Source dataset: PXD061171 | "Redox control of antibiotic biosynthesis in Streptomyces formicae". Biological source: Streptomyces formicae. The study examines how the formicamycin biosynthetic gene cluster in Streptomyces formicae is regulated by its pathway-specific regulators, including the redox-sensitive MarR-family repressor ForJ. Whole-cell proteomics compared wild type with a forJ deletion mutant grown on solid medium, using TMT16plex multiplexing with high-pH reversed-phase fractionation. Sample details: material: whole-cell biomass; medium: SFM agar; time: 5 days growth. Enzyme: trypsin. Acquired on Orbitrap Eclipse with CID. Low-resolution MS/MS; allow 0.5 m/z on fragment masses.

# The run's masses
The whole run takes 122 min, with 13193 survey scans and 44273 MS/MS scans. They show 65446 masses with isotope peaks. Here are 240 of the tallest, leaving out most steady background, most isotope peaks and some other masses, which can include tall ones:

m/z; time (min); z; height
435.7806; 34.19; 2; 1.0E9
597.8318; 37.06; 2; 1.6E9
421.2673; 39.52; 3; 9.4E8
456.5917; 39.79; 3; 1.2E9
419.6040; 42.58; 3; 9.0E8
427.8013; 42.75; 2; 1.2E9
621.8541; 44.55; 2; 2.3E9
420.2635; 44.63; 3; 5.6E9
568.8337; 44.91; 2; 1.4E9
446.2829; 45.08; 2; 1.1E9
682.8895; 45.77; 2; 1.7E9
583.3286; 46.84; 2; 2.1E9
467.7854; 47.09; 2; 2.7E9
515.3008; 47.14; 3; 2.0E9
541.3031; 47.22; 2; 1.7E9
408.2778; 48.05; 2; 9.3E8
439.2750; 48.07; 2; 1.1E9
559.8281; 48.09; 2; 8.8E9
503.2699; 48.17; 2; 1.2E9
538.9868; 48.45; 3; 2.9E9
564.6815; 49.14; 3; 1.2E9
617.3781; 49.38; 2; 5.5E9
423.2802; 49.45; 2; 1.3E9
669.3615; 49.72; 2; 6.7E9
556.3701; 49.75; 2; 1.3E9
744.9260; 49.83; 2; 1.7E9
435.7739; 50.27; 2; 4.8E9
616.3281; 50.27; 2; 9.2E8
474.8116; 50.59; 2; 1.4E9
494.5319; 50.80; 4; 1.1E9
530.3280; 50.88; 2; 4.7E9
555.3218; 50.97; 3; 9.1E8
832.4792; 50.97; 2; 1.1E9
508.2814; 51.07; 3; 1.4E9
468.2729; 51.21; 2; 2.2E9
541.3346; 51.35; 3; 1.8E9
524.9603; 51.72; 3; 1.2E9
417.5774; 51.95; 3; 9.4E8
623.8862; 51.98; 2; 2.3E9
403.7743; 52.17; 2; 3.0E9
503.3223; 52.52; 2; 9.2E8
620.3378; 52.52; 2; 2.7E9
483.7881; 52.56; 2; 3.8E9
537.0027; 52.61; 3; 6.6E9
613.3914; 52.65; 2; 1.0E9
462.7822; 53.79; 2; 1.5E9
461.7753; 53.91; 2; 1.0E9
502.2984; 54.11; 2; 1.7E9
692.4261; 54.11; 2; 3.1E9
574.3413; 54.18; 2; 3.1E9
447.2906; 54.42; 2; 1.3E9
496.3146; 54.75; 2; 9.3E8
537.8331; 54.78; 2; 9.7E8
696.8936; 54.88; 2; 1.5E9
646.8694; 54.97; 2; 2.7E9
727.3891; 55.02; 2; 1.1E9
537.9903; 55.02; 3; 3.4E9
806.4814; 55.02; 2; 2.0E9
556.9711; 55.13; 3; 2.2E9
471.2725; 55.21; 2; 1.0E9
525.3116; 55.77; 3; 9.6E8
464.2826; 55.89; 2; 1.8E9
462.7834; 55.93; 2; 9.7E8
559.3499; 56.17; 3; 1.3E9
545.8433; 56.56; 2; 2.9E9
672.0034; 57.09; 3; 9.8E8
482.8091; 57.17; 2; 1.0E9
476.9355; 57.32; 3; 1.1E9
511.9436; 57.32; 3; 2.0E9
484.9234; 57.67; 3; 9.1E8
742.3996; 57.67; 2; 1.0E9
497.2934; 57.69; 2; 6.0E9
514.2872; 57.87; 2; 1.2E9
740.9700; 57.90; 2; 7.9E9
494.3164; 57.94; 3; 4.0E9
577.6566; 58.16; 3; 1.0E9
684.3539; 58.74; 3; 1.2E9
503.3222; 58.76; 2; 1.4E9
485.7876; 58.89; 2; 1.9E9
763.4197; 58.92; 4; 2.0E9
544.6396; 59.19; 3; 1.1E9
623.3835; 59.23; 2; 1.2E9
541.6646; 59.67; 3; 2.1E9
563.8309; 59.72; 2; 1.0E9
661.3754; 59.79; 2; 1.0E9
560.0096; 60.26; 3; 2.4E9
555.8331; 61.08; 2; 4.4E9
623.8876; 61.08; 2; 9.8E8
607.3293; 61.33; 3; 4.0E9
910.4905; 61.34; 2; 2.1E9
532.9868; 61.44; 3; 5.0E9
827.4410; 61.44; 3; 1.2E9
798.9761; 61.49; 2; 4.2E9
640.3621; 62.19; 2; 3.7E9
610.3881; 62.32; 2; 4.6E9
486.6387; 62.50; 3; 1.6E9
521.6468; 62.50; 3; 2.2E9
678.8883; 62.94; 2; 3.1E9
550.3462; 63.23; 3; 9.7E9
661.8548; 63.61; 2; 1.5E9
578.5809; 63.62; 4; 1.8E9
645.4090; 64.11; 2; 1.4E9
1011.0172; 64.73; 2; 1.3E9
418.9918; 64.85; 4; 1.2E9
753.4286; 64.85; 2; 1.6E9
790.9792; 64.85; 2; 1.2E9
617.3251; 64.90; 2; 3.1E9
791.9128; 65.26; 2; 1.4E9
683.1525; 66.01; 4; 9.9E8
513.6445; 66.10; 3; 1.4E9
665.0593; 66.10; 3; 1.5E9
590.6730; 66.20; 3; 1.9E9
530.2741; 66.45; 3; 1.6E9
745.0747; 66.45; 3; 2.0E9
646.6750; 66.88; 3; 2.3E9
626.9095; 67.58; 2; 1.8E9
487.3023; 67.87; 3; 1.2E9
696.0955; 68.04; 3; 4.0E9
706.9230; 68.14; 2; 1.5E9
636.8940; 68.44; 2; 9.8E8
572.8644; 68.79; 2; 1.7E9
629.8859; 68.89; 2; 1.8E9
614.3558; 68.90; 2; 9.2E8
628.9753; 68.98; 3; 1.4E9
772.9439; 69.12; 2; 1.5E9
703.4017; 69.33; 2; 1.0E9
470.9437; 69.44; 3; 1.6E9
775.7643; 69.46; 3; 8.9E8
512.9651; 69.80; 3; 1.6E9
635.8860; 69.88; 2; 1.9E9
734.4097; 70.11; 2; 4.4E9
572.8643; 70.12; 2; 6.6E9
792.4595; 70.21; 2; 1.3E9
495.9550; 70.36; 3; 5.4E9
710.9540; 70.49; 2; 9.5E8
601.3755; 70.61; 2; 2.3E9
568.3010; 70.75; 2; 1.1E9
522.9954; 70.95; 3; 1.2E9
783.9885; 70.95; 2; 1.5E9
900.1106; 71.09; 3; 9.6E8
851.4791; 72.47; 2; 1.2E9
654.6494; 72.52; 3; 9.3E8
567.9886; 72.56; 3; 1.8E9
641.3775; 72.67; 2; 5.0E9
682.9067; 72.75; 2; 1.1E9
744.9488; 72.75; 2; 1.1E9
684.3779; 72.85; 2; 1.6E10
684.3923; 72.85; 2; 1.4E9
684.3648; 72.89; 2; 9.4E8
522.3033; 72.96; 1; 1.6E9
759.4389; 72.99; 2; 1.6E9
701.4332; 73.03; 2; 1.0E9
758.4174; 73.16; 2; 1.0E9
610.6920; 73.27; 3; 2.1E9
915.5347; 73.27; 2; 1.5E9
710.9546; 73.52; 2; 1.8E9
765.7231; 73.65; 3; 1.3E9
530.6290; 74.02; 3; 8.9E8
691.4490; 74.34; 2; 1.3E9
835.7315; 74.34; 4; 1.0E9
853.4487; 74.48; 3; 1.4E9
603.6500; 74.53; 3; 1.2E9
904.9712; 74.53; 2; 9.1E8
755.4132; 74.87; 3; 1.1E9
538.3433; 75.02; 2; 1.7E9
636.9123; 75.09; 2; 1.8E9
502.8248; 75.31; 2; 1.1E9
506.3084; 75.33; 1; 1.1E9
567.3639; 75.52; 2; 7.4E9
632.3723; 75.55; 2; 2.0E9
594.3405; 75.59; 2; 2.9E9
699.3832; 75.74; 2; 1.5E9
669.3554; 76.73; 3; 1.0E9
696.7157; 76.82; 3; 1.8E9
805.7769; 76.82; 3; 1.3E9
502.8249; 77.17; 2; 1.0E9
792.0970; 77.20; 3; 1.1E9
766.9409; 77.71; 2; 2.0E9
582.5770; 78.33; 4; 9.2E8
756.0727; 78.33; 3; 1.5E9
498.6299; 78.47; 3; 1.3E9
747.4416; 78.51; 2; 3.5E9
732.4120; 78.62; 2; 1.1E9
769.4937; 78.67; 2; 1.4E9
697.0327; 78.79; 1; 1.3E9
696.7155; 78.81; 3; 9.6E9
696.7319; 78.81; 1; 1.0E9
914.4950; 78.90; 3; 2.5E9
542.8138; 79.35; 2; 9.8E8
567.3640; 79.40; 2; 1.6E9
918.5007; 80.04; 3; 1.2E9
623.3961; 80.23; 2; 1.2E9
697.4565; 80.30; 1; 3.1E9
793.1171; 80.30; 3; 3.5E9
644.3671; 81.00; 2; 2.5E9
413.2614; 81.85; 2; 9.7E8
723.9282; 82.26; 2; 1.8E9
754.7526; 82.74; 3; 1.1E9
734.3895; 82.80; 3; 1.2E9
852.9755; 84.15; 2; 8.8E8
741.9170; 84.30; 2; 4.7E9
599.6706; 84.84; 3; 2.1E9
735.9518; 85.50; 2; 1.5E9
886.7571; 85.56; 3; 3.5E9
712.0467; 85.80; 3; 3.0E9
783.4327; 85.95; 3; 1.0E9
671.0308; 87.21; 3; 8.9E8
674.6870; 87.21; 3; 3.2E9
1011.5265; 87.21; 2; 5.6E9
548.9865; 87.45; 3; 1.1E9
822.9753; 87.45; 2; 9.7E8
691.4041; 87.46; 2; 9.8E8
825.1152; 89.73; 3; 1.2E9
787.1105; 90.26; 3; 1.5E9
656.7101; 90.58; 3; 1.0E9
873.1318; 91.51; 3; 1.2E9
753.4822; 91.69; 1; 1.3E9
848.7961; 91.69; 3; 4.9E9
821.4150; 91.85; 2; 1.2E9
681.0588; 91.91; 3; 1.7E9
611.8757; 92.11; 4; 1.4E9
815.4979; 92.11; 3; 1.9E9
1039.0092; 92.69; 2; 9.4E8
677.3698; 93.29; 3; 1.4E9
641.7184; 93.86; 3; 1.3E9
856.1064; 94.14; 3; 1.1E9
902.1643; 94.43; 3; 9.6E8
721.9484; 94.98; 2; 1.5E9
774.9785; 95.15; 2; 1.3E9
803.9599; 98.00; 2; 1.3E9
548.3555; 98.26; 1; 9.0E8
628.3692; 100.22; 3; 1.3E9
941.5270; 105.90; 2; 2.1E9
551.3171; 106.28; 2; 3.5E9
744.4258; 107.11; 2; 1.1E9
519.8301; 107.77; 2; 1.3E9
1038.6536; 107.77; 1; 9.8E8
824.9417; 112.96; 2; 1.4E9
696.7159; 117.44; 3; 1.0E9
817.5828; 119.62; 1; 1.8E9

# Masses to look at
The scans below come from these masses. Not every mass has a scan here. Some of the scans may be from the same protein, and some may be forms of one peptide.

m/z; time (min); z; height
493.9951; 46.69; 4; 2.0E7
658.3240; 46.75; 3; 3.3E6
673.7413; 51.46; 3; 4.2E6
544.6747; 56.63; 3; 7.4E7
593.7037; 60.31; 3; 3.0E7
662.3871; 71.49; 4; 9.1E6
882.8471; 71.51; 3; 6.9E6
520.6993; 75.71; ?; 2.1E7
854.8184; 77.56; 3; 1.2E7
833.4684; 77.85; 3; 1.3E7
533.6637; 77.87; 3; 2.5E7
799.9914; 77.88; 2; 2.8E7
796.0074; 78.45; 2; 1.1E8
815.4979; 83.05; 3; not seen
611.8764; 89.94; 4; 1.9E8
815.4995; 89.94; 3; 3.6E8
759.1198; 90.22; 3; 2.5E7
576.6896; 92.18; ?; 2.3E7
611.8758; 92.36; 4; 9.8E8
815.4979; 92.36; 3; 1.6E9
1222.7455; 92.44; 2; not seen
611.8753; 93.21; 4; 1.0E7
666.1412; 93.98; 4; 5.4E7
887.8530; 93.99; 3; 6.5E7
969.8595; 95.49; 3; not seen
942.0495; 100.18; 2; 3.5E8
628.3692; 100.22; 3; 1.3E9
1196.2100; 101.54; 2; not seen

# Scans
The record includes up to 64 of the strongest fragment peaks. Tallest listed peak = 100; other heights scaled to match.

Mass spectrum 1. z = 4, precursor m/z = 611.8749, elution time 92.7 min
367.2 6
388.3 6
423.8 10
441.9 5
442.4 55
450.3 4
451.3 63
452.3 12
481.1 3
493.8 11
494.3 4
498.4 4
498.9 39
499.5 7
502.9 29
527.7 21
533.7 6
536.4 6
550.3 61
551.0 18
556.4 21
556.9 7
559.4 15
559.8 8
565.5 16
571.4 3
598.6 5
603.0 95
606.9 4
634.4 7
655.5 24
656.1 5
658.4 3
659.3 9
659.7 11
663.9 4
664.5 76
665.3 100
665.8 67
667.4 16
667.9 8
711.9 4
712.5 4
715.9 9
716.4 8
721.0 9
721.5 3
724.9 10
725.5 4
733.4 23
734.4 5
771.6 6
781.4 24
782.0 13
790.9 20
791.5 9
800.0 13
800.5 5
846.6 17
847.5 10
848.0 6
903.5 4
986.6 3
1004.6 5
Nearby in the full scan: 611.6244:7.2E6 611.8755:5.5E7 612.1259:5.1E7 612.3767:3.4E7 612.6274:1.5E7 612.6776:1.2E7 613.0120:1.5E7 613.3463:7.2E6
Likeliest peptide: [TMTpro]-VTEVLGTLDTDLK[TMTpro]K[TMTpro] [confident]
From: Heparin binding hemagglutinin HbhA (KY5_3754c, A0A291QAW6)
Peak annotations:
mz,ion
442.4,y2^2
451.3,y1
452.3,y1 13C
493.8,b7-H2O^2
498.9,y3^2
502.9,b7^2
550.3,b8-H2O^2
556.4,y4^2
559.4,b8^2
634.4,b3
664.5,y6^2
667.4,b10^2
715.9,b11-H2O^2
721.0,y7^2
724.9,b11^2
733.4,b4
734.4,b4 13C
771.6,y8^2
781.4,b12^2
800.0,y9^2
846.6,b5
847.5,b5 13C
903.5,b6
986.6,b7-H2O
1004.6,b7

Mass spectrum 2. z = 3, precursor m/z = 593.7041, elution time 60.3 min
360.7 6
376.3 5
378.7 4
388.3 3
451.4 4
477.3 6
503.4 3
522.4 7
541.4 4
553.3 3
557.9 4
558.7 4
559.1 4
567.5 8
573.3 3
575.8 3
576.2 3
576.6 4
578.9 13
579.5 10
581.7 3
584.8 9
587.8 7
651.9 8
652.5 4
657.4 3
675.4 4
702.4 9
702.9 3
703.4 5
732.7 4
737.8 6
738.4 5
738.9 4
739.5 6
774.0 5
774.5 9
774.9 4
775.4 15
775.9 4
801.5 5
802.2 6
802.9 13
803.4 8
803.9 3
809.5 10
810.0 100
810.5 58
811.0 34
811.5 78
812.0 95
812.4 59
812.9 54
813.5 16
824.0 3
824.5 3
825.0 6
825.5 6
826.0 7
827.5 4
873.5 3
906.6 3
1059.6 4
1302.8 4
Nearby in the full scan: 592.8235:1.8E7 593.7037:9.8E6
Likeliest peptide: [TMTpro]-ATPTVVGEIK[TMTpro]R [probable]
From: RNA polymerase sigma factor (KY5_5371c, A0A291QFA0)
Peak annotations:
mz,ion
376.3,b1
477.3,b2
503.4,y6^2
651.9,y9^2
657.4,b4-H2O
675.4,b4
702.4,y10^2 or y3-H2O
774.5,b5
802.9,b10^2
873.5,b6
906.6,y5
1059.6,b8
1302.8,y9

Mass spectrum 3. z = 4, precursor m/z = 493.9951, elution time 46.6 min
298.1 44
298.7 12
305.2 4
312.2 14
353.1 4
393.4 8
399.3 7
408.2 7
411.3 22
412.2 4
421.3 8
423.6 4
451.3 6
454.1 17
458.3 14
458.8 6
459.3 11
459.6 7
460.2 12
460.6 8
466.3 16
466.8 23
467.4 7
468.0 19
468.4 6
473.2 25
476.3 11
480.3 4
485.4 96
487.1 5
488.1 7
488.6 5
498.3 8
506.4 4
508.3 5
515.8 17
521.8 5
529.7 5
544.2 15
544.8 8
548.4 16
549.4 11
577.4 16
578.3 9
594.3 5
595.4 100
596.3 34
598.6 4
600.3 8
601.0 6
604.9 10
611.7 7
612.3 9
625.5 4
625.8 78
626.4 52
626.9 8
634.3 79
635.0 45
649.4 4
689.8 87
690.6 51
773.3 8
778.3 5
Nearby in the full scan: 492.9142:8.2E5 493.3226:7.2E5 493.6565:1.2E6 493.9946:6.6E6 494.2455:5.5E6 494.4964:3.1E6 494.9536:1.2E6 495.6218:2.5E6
Likeliest peptide: [TMTpro]-WSAEHDGYQPSVHR [confident]
From: Uncharacterized protein (KY5_0160c, A0A291Q100)
Peak annotations:
mz,ion
312.2,y2
411.3,y3
412.2,y3 13C
458.3,b5^2
480.3,y4-H2O
498.3,y4
515.8,b6^2
544.2,b7^2
577.4,y5-H2O
595.4,y5
596.3,y5 13C
625.8,b8^2
649.4,b3
689.8,b9^2
778.3,b4

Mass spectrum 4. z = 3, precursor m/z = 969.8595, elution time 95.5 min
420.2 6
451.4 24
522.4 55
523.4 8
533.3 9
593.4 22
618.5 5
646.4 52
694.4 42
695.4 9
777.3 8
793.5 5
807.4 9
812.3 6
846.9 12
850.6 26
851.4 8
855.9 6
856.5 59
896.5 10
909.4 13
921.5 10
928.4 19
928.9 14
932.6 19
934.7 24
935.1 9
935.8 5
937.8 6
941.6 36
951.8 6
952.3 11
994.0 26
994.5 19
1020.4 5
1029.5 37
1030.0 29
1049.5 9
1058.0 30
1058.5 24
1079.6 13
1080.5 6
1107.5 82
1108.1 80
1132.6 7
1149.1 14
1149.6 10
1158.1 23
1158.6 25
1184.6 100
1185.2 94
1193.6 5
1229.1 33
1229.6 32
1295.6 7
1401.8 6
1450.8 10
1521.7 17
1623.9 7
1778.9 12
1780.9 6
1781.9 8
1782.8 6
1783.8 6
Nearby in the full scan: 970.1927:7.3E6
Likeliest peptide: [TMTpro]-NVSDLVFSEQEASYLAGVTAAK[TMTpro] [confident]
From: Nucleoside ABC transporter, periplasmic nucleoside-binding protein (KY5_5018, A0A291QET9)
Peak annotations:
mz,ion
451.4,y1
522.4,y2
523.4,y2 13C
593.4,y3
694.4,y4
695.4,y4 13C
793.5,y5
807.4,y13^2
812.3,b12^2
846.9,b13-H2O^2
850.6,y6
851.4,y6 13C
855.9,b13^2
921.5,y7
928.4,b14-H2O^2
932.6,b6
937.8,b14^2
994.0,b15^2
1029.5,b16^2
1058.0,b17^2
1079.6,b7
1080.5,b7 13C
1107.5,b18^2
1149.1,b19-H2O^2
1158.6,b19^2
1184.6,b20-H2O^2
1193.6,b20^2
1229.1,b21^2
1295.6,b9
1623.9,b12

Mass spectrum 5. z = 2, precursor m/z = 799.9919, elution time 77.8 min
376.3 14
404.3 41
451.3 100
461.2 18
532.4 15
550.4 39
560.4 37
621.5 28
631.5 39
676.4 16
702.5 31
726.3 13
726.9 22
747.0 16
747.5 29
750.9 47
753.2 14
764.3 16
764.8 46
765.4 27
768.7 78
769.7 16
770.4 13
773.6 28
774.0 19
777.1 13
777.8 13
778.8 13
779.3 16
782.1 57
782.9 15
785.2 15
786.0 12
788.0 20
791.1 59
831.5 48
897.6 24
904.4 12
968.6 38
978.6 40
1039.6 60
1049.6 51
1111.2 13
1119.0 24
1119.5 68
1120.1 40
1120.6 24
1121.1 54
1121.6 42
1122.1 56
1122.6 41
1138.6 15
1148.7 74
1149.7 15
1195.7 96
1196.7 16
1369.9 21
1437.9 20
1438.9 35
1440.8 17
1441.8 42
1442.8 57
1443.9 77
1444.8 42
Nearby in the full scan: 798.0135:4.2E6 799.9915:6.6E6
Likeliest peptide: [TMTpro]-VGVAAEFAVK[TMTpro] [confident]
From: Heparin binding hemagglutinin HbhA (KY5_3754c, A0A291QAW6)
Peak annotations:
mz,ion
376.3,a1
404.3,b1
451.3,y1
461.2,b2
532.4,a3 or y2-H2O
550.4,y2
560.4,b3
621.5,y3
631.5,b4
702.5,b5
768.7,y4
769.7,y4 13C
791.1,precursor-H2O^2
831.5,b6
897.6,y5
968.6,y6
978.6,b7
1039.6,y7
1049.6,b8
1138.6,y8
1148.7,b9
1149.7,b9 13C
1195.7,y9
1196.7,y9 13C

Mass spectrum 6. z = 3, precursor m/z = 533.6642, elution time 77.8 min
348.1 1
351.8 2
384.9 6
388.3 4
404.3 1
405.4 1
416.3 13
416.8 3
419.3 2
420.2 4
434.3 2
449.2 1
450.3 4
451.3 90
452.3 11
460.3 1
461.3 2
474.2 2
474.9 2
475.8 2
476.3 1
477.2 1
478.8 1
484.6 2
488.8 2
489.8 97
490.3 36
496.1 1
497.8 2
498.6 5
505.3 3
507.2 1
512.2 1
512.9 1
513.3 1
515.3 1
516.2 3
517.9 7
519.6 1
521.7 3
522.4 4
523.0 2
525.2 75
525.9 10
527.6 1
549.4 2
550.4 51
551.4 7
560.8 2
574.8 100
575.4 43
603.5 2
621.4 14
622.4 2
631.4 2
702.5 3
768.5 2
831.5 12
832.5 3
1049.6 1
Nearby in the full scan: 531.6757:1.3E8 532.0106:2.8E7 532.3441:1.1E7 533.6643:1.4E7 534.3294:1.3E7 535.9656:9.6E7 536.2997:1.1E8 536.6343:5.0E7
The same neutral mass as scan 5, at another charge and at about the same time. The peaks in common include scan 5's b2, b4, b5, b6, y1, y2 and y3.
Likeliest peptide: [TMTpro]-VGVAAEFAVK[TMTpro] [confident]
From: Heparin binding hemagglutinin HbhA (KY5_3754c, A0A291QAW6)
Peak annotations:
mz,ion
351.8,b5^2
384.9,y4^2
416.3,b6^2
451.3,y1
452.3,y1 13C
461.3,b2
489.8,b7^2
525.2,b8^2
550.4,y2
551.4,y2 13C
574.8,b9^2
621.4,y3
622.4,y3 13C
631.4,b4
702.5,b5
831.5,b6
832.5,b6 13C

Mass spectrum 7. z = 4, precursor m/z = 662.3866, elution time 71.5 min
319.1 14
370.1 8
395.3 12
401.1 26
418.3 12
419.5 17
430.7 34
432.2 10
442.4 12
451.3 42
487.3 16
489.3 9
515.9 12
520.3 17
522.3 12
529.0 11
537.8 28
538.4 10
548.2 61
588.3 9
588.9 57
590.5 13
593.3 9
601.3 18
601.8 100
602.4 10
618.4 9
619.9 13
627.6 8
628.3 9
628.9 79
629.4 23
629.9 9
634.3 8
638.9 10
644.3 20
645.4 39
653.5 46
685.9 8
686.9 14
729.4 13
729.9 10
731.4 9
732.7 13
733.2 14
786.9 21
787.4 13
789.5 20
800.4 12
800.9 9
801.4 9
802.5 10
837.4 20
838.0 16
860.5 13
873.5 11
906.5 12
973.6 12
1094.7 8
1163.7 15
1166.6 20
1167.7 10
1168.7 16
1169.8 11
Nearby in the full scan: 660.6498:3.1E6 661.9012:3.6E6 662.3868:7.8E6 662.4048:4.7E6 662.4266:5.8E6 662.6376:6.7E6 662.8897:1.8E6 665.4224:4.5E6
Likeliest peptide: [TMTpro]-LASGGVALTDSNPEFK[TMTpro]K[TMTpro] [confident]
From: Nucleoside ABC transporter, periplasmic nucleoside-binding protein (KY5_5018, A0A291QET9)
Peak annotations:
mz,ion
418.3,b1
430.7,b7^2
451.3,y1
487.3,b8^2
489.3,b2
537.8,b9^2
548.2,a3
628.9,y5^2
638.9,b11^2
653.5,y12^3
685.9,y6^2
786.9,y8^2
789.5,b6
837.4,y9^2
860.5,b7
973.6,b8

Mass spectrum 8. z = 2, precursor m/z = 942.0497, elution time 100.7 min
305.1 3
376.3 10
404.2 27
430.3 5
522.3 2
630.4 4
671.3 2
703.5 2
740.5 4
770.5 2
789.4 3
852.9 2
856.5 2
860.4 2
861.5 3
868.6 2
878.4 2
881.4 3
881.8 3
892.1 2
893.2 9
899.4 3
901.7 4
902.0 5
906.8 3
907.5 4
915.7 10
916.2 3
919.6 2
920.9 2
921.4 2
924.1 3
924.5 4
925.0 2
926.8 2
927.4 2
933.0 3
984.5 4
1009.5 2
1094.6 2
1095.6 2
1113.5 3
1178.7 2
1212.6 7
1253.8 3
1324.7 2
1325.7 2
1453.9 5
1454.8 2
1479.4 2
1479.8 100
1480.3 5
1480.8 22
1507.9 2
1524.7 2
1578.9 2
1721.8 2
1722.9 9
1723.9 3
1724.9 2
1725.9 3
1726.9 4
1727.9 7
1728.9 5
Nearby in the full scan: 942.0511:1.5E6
Likeliest peptide: [TMTpro]-VPGIVEQLIAEAPSR [confident]
From: Heparin binding hemagglutinin HbhA (KY5_3754c, A0A291QAW6)
Peak annotations:
mz,ion
376.3,a1
404.2,b1
430.3,y4
630.4,y6
671.3,b4
740.5,y14^2
770.5,b5
881.4,b6-H2O
899.4,b6
933.0,precursor-H2O^2
984.5,y9
1113.5,y10
1212.6,y11
1253.8,b9
1325.7,y12
1453.9,b11
1454.8,b11 13C
1479.8,y14
1507.9,b12-NH3
1524.7,b12

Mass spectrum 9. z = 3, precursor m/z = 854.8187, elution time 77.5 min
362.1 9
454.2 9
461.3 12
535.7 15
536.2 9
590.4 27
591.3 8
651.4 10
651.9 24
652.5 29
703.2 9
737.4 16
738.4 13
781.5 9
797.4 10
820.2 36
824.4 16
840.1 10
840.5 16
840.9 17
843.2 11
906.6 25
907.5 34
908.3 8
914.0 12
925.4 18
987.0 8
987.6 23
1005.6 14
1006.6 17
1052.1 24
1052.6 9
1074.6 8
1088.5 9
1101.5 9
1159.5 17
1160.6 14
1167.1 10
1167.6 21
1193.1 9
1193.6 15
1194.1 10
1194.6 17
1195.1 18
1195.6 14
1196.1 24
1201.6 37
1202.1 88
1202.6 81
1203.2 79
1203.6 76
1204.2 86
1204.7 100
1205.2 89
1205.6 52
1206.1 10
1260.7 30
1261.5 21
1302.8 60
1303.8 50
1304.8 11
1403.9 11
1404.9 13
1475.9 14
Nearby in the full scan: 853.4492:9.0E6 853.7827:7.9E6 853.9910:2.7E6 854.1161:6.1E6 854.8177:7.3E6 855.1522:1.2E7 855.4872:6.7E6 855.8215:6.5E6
Compared with scan 2, this peptide measures about 783.34 Da heavier. Recurring here: scan 2's y5, y9 and y9^2. Moved by the same mass, divided by the ion's charge: scan 2's b1 to 1159.5 (b8 here), b2 to 1260.7 (b9 here), b10^2 to 1194.6 (b17^2 here).
Likeliest peptide: [TMTpro]-GVEFSTYATPTVVGEIK[TMTpro]R [confident]
From: RNA polymerase sigma factor (KY5_5371c, A0A291QFA0)
Peak annotations:
mz,ion
461.3,b2
590.4,b3
591.3,b3 13C
651.9,y9^2
737.4,b4
824.4,b5
906.6,y5
907.5,b6-H2O
908.3,b6-H2O 13C
914.0,y14^2
925.4,b6
987.0,y15^2
1005.6,y6
1088.5,b7
1159.5,b8
1160.6,b8 13C
1194.6,b17^2
1260.7,b9
1261.5,b9 13C
1302.8,y9
1303.8,y9 13C
1403.9,y10

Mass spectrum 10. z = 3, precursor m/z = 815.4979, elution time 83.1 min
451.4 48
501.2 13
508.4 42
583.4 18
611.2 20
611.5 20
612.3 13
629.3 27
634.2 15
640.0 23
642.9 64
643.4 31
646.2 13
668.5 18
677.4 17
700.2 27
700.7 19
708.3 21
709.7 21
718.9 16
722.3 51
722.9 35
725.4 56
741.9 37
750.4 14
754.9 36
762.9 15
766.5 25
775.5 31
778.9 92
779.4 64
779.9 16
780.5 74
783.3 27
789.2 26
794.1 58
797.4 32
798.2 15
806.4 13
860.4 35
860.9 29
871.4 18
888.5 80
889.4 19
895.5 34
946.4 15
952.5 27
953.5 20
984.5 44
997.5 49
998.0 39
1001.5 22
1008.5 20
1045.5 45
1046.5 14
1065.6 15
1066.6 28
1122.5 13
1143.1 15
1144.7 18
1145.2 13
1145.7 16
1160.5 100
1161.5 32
Likeliest peptide: [TMTpro]-K[TMTpro]VTEVLGTLDTDLK[TMTpro] [confident]
From: Heparin binding hemagglutinin HbhA (KY5_3754c, A0A291QAW6)
Peak annotations:
mz,ion
451.4,y1
583.4,b5^2
640.0,b6^2
668.5,b7^2
718.9,b8^2
754.9,y11^2
775.5,b9^2
780.5,y4
895.5,y5
997.5,b13^2
1008.5,y6
1066.6,b4

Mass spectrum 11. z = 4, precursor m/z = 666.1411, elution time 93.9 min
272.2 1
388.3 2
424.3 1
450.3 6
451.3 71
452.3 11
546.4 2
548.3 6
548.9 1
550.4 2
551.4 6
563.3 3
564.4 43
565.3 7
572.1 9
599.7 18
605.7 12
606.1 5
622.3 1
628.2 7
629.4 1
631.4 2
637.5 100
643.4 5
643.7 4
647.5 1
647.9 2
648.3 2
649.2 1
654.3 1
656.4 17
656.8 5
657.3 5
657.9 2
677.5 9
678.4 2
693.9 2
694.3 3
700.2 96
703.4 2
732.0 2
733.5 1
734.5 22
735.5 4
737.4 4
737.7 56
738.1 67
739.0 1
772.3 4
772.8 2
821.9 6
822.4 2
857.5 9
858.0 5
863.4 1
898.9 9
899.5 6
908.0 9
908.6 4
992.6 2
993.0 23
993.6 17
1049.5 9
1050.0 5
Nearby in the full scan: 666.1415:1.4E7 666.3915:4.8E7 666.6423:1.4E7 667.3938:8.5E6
Likeliest peptide: [TMTpro]-NRGEPLDDLTQVATIGLIK[TMTpro] [confident]
From: RNA polymerase sigma factor (KY5_5371c, A0A291QFA0)
Peak annotations:
mz,ion
451.3,y1
452.3,y1 13C
564.4,y2
565.3,y2 13C
677.5,y3
678.4,y3 13C
734.5,y4
735.5,y4 13C
772.3,b11^2
821.9,b12^2
857.5,b13^2
898.9,b14-H2O^2
908.0,b14^2
993.0,b16^2
1049.5,b17^2

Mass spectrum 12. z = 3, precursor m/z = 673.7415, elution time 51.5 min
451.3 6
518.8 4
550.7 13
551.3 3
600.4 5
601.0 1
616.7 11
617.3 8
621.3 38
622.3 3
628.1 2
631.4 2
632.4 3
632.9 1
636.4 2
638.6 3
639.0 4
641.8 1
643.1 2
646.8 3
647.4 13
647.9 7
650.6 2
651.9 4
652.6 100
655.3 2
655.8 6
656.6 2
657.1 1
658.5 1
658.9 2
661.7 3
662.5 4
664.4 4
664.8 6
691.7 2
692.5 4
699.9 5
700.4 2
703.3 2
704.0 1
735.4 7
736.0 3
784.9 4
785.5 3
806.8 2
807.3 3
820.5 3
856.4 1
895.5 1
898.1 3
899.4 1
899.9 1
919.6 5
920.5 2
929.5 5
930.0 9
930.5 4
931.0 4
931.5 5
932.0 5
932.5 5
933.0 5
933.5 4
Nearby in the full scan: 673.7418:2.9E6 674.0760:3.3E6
Likeliest peptide: [TMTpro]-K[TMTpro]M[Oxidation]TDVQAAVK[TMTpro] [confident]
From: Nucleoside ABC transporter, periplasmic nucleoside-binding protein (KY5_5018, A0A291QET9)
Peak annotations:
mz,ion
451.3,y1
550.7,b4^2
621.3,y3
622.3,y3 13C
664.4,b6^2
692.5,y4
699.9,b7^2
735.4,b8^2
784.9,b9^2
820.5,y5
919.6,y6
920.5,y6 13C

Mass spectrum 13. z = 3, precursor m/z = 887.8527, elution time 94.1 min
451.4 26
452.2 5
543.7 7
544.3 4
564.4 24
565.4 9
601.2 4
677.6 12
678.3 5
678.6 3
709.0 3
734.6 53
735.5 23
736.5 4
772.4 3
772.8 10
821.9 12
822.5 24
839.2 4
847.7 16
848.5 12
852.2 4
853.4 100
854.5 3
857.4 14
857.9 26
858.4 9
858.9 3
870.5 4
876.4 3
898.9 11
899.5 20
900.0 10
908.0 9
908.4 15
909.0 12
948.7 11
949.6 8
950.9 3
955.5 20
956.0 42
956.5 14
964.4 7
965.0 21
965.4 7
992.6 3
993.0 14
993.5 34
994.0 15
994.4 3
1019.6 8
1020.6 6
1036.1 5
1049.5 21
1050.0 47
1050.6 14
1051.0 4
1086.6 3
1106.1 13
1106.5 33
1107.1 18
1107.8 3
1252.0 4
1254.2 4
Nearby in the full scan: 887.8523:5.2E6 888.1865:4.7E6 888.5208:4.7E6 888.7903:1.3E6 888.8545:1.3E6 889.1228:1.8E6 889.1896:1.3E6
Same neutral mass as scan 11, at another charge and at about the same time. Shared peaks include scan 11's b12^2, b13^2, b14^2, b16^2, y1, y2, y3 and y4.
Likeliest peptide: [TMTpro]-NRGEPLDDLTQVATIGLIK[TMTpro] [confident]
From: RNA polymerase sigma factor (KY5_5371c, A0A291QFA0)
Peak annotations:
mz,ion
451.4,y1
452.2,y1 13C
564.4,y2
565.4,y2 13C
677.6,y3
734.6,y4
735.5,y4 13C
772.8,b11^2
821.9,b12^2
847.7,y5
857.9,b13^2
908.4,b14^2
948.7,y6
949.6,y6 13C
956.0,b15-H2O^2 or b15-NH3^2
965.0,b15^2
993.5,b16^2
1019.6,y7
1020.6,y7 13C
1050.0,b17^2
1086.6,b7
1106.5,b18^2

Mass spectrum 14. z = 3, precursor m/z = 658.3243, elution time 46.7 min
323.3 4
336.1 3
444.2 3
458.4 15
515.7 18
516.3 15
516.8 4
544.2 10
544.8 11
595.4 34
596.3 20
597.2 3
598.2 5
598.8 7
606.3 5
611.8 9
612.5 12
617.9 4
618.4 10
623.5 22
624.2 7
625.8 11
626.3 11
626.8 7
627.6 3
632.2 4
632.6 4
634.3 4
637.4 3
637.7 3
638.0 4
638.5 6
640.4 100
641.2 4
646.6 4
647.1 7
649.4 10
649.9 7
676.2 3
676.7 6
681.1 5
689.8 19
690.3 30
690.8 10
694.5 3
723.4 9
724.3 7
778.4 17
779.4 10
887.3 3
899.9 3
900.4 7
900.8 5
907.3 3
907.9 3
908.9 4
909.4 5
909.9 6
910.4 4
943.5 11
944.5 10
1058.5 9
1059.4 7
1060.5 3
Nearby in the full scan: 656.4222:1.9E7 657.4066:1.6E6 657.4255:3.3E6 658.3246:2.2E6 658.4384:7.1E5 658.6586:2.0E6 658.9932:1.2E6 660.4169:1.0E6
Same neutral mass as scan 3, at another charge and at about the same time. Recurring here: scan 3's b3, b4, b5^2, b6^2, b8^2, b9^2 and y5.
Likeliest peptide: [TMTpro]-WSAEHDGYQPSVHR [confident]
From: Uncharacterized protein (KY5_0160c, A0A291Q100)
Peak annotations:
mz,ion
458.4,b5^2
515.7,b6^2
544.8,b7^2
595.4,y5
625.8,b8^2
649.4,b3
690.3,b9^2
723.4,y6
778.4,b4
779.4,b4 13C
899.9,b13^2
943.5,y8
1058.5,y9
1059.4,y9 13C

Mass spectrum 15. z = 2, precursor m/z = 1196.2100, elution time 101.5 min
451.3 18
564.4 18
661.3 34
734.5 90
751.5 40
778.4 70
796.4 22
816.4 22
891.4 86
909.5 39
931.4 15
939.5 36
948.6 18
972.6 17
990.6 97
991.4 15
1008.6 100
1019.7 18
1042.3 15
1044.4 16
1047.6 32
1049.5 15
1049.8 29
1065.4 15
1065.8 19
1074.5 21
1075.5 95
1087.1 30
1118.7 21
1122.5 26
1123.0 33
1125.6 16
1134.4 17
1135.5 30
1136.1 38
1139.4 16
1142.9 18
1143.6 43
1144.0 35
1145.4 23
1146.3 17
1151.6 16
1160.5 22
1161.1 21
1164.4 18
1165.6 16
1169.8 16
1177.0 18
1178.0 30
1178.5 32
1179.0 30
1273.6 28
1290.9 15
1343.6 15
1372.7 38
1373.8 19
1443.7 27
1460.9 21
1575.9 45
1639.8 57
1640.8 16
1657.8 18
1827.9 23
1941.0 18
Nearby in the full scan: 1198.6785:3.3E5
Against scan 11, the neutral mass is about 270.13 Da lighter. The peaks in common include scan 11's y1, y2 and y4.
Likeliest peptide: [TMTpro]-GEPLDDLTQVATIGLIK[TMTpro] [probable]
From: RNA polymerase sigma factor (KY5_5371c, A0A291QFA0)
Peak annotations:
mz,ion
451.3,y1
564.4,y2
734.5,y4
816.4,b5
931.4,b6
948.6,y6
1019.7,y7
1044.4,b7
1118.7,y8
1145.4,b8
1146.3,b8 13C
1273.6,b9
1372.7,b10
1373.8,b10 13C
1443.7,b11
1460.9,y11
1575.9,y12
1639.8,b13-H2O
1657.8,b13
1827.9,b15
1941.0,b16

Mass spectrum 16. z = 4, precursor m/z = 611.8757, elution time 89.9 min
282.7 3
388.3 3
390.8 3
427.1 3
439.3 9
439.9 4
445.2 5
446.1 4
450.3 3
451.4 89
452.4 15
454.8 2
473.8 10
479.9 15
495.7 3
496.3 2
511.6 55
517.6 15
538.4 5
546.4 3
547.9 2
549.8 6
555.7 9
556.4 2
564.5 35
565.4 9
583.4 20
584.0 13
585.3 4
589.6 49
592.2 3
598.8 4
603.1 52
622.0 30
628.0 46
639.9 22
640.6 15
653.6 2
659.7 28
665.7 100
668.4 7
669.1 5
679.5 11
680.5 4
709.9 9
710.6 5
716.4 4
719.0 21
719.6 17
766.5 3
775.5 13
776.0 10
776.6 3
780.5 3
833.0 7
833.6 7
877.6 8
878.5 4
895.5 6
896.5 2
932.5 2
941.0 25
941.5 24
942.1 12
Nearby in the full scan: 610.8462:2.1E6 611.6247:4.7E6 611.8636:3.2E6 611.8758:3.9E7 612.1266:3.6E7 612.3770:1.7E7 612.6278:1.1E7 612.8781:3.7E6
The same neutral mass as scan 10, in a different charge state, but 7 min later. Shared peaks include scan 10's b5^2, b6^2, b8^2, b9^2, y1, y4 and y5.
Likeliest peptide: [TMTpro]-K[TMTpro]VTEVLGTLDTDLK[TMTpro] [confident]
From: Heparin binding hemagglutinin HbhA (KY5_3754c, A0A291QAW6)
Peak annotations:
mz,ion
451.4,y1
452.4,y1 13C
555.7,y7^2
564.5,y2
565.4,y2 13C
583.4,b5^2
584.0,y8^2
639.9,b6^2
640.6,y9^2
659.7,b7-H2O^2
679.5,y3
680.5,y3 13C
709.9,b8-H2O^2
719.0,b8^2
775.5,b9^2
780.5,y4
833.0,b10^2
877.6,y5-H2O
895.5,y5
896.5,y5 13C
941.0,b12^2

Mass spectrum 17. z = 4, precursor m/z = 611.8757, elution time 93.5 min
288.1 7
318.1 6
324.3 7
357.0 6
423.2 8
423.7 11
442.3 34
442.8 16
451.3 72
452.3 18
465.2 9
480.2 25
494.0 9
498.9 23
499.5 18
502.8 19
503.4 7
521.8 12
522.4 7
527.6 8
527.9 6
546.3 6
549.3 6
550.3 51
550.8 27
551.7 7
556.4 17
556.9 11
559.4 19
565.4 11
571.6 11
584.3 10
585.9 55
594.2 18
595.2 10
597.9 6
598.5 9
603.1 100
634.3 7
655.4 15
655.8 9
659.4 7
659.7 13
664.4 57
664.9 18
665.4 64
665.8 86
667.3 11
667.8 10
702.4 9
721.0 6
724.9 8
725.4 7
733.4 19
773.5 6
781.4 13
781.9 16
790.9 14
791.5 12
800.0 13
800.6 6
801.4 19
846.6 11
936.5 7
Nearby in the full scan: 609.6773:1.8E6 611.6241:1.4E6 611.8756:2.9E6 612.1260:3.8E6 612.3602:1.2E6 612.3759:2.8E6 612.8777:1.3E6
Same precursor as scan 1. The peaks in common include scan 1's b11^2, b12^2, y1, y2^2, y3^2, y6^2, y7^2 and y9^2.
Likeliest peptide: [TMTpro]-VTEVLGTLDTDLK[TMTpro]K[TMTpro] [confident]
From: Heparin binding hemagglutinin HbhA (KY5_3754c, A0A291QAW6)
Peak annotations:
mz,ion
442.3,y2^2
451.3,y1
452.3,y1 13C
494.0,b7-H2O^2
498.9,y3^2
502.8,b7^2
550.3,b8-H2O^2
559.4,b8^2
571.6,y10^3
634.3,b3
664.4,y6^2
667.3,b10^2
721.0,y7^2
724.9,b11^2
733.4,b4
781.4,b12^2
800.0,y9^2
846.6,b5

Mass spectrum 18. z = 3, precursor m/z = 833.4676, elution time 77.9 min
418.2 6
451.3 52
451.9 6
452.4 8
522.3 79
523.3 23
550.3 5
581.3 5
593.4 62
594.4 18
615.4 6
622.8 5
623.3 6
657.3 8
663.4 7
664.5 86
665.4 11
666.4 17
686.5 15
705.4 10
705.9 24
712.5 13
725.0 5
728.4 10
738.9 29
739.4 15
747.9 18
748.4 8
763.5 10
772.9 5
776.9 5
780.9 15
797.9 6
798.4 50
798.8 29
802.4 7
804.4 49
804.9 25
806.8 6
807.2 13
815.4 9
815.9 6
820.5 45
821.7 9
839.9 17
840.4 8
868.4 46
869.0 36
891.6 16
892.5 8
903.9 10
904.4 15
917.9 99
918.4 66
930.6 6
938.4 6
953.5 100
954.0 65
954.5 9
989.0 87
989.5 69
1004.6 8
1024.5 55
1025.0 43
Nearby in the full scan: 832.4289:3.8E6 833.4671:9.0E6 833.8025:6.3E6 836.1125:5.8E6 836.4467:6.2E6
Likeliest peptide: [TMTpro]-LVFHEEQGSYLAGVAAAK[TMTpro] [confident]
From: a variant or close relative of Nucleoside ABC transporter, periplasmic nucleoside-binding protein (KY5_5018, A0A291QET9)
Peak annotations:
mz,ion
418.2,b1
451.3,y1
522.3,y2
523.3,y2 13C
593.4,y3
622.8,b8^2
664.5,y4 or b3
666.4,b9^2
738.9,b10-H2O^2
747.9,b10^2
763.5,y5
804.4,b11^2
820.5,y6
821.7,y6 13C
839.9,b12^2
868.4,b13^2
891.6,y7
892.5,y7 13C
917.9,y15^2 or b14^2
930.6,b5
953.5,b15^2
989.0,b16^2
1004.6,y8
1024.5,b17^2

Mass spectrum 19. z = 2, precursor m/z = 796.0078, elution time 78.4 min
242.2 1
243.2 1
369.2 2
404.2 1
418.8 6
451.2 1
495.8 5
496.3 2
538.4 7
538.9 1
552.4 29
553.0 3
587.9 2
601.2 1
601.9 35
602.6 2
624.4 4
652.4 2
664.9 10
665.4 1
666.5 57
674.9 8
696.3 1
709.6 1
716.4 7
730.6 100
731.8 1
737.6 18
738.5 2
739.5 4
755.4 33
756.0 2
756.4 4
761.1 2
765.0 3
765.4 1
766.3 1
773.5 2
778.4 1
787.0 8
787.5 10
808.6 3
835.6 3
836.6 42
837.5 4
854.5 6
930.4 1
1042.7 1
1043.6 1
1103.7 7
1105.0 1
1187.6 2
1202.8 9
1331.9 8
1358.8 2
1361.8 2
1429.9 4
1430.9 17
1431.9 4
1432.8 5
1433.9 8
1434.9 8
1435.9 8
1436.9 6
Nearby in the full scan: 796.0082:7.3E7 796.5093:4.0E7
Likeliest peptide: [TMTpro]-K[TMTpro]VPGIVEQL [confident]
From: Heparin binding hemagglutinin HbhA (KY5_3754c, A0A291QAW6)
Peak annotations:
mz,ion
242.2,y2-H2O
495.8,b4^2
552.4,b5^2
601.9,b6^2
666.5,b7^2
709.6,a1
730.6,b8^2
737.6,b1
755.4,y7
787.0,precursor-H2O^2
808.6,a2
836.6,b2
854.5,y8
1103.7,b5
1202.8,b6
1331.9,b7

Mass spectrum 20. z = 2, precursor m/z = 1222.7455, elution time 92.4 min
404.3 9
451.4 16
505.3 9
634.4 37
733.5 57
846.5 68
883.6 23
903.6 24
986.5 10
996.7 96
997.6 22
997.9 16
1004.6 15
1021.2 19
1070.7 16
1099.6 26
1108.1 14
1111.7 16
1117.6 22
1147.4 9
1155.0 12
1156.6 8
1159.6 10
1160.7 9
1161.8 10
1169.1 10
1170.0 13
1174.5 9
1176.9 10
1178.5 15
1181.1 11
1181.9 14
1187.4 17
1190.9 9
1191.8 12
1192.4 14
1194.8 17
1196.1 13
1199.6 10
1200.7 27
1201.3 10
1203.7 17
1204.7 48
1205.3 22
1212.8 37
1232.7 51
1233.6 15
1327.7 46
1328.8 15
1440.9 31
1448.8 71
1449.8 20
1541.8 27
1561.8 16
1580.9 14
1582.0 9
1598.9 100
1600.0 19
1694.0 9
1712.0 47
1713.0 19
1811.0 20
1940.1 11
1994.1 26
Same neutral mass as scan 17, in a different charge state. The peaks in common include scan 17's b3, b4, b5 and y1.
Likeliest peptide: [TMTpro]-VTEVLGTLDTDLK[TMTpro]K[TMTpro] [confident]
From: Heparin binding hemagglutinin HbhA (KY5_3754c, A0A291QAW6)
Peak annotations:
mz,ion
404.3,b1
451.4,y1
505.3,b2
634.4,b3
733.5,b4
846.5,b5
883.6,y2
903.6,b6
986.5,b7-H2O
996.7,y3
997.6,y3 13C
1004.6,b7
1021.2,y13^2
1099.6,b8-H2O
1111.7,y4
1117.6,b8
1194.8,y5-H2O
1204.7,a9
1212.8,y5
1232.7,b9
1233.6,b9 13C
1327.7,y6
1328.8,y6 13C
1440.9,y7
1448.8,b11
1449.8,b11 13C
1541.8,y8
1561.8,b12
1580.9,y9-H2O
1598.9,y9
1600.0,y9 13C
1694.0,y10-H2O
1712.0,y10
1713.0,y10 13C
1811.0,y11
1940.1,y12
1994.1,b13

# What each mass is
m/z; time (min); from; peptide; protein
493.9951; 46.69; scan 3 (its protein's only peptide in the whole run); [TMTpro]-WSAEHDGYQPSVHR; Uncharacterized protein (A0A291Q100) (rests on one peptide)
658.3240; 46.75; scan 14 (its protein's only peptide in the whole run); [TMTpro]-WSAEHDGYQPSVHR; Uncharacterized protein (A0A291Q100) (rests on one peptide)
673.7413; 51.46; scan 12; [TMTpro]-K[TMTpro]M[Oxidation]TDVQAAVK[TMTpro]; Nucleoside ABC transporter, periplasmic nucleoside-binding protein (A0A291QET9)
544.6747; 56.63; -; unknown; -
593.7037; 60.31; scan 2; [TMTpro]-ATPTVVGEIK[TMTpro]R; RNA polymerase sigma factor (A0A291QFA0)
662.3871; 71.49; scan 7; [TMTpro]-LASGGVALTDSNPEFK[TMTpro]K[TMTpro]; Nucleoside ABC transporter, periplasmic nucleoside-binding protein (A0A291QET9)
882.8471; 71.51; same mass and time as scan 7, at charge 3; [TMTpro]-LASGGVALTDSNPEFK[TMTpro]K[TMTpro]; Nucleoside ABC transporter, periplasmic nucleoside-binding protein (A0A291QET9)
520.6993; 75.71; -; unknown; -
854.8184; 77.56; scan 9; [TMTpro]-GVEFSTYATPTVVGEIK[TMTpro]R; RNA polymerase sigma factor (A0A291QFA0)
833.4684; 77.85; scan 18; [TMTpro]-LVFHEEQGSYLAGVAAAK[TMTpro]; a variant or close relative of Nucleoside ABC transporter, periplasmic nucleoside-binding protein (A0A291QET9)
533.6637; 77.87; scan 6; [TMTpro]-VGVAAEFAVK[TMTpro]; Heparin binding hemagglutinin HbhA (A0A291QAW6)
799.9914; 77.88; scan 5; [TMTpro]-VGVAAEFAVK[TMTpro]; Heparin binding hemagglutinin HbhA (A0A291QAW6)
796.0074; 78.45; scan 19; [TMTpro]-K[TMTpro]VPGIVEQL; Heparin binding hemagglutinin HbhA (A0A291QAW6)
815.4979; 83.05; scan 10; [TMTpro]-K[TMTpro]VTEVLGTLDTDLK[TMTpro]; Heparin binding hemagglutinin HbhA (A0A291QAW6)
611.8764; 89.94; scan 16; [TMTpro]-K[TMTpro]VTEVLGTLDTDLK[TMTpro]; Heparin binding hemagglutinin HbhA (A0A291QAW6)
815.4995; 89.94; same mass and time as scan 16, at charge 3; [TMTpro]-K[TMTpro]VTEVLGTLDTDLK[TMTpro]; Heparin binding hemagglutinin HbhA (A0A291QAW6)
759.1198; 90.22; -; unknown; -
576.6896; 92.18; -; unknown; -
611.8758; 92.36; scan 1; [TMTpro]-VTEVLGTLDTDLK[TMTpro]K[TMTpro]; Heparin binding hemagglutinin HbhA (A0A291QAW6)
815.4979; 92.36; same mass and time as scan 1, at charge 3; [TMTpro]-VTEVLGTLDTDLK[TMTpro]K[TMTpro]; Heparin binding hemagglutinin HbhA (A0A291QAW6)
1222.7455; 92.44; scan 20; [TMTpro]-VTEVLGTLDTDLK[TMTpro]K[TMTpro]; Heparin binding hemagglutinin HbhA (A0A291QAW6)
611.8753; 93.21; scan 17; [TMTpro]-VTEVLGTLDTDLK[TMTpro]K[TMTpro]; Heparin binding hemagglutinin HbhA (A0A291QAW6)
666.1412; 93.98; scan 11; [TMTpro]-NRGEPLDDLTQVATIGLIK[TMTpro]; RNA polymerase sigma factor (A0A291QFA0)
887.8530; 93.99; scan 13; [TMTpro]-NRGEPLDDLTQVATIGLIK[TMTpro]; RNA polymerase sigma factor (A0A291QFA0)
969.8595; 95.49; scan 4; [TMTpro]-NVSDLVFSEQEASYLAGVTAAK[TMTpro]; Nucleoside ABC transporter, periplasmic nucleoside-binding protein (A0A291QET9)
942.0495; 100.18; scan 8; [TMTpro]-VPGIVEQLIAEAPSR; Heparin binding hemagglutinin HbhA (A0A291QAW6)
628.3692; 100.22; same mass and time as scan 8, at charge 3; [TMTpro]-VPGIVEQLIAEAPSR; Heparin binding hemagglutinin HbhA (A0A291QAW6)
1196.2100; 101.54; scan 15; [TMTpro]-GEPLDDLTQVATIGLIK[TMTpro]; RNA polymerase sigma factor (A0A291QFA0)

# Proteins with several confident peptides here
- Scans 1, 5, 6, 8, 10, 16, 17, 19 and 20: 5 peptides of Heparin binding hemagglutinin HbhA (KY5_3754c, A0A291QAW6). These scans cover residues 33-48, 78-92 and 105-114 of its 207 residues.
- Scans 2, 9, 11, 13 and 15: 4 peptides of RNA polymerase sigma factor (KY5_5371c, A0A291QFA0). These scans cover residues 112-130 and 140-157 of its 315 residues.
- Scans 4, 7, 12 and 18: 4 peptides of Nucleoside ABC transporter, periplasmic nucleoside-binding protein (KY5_5018, A0A291QET9) or of its close relatives.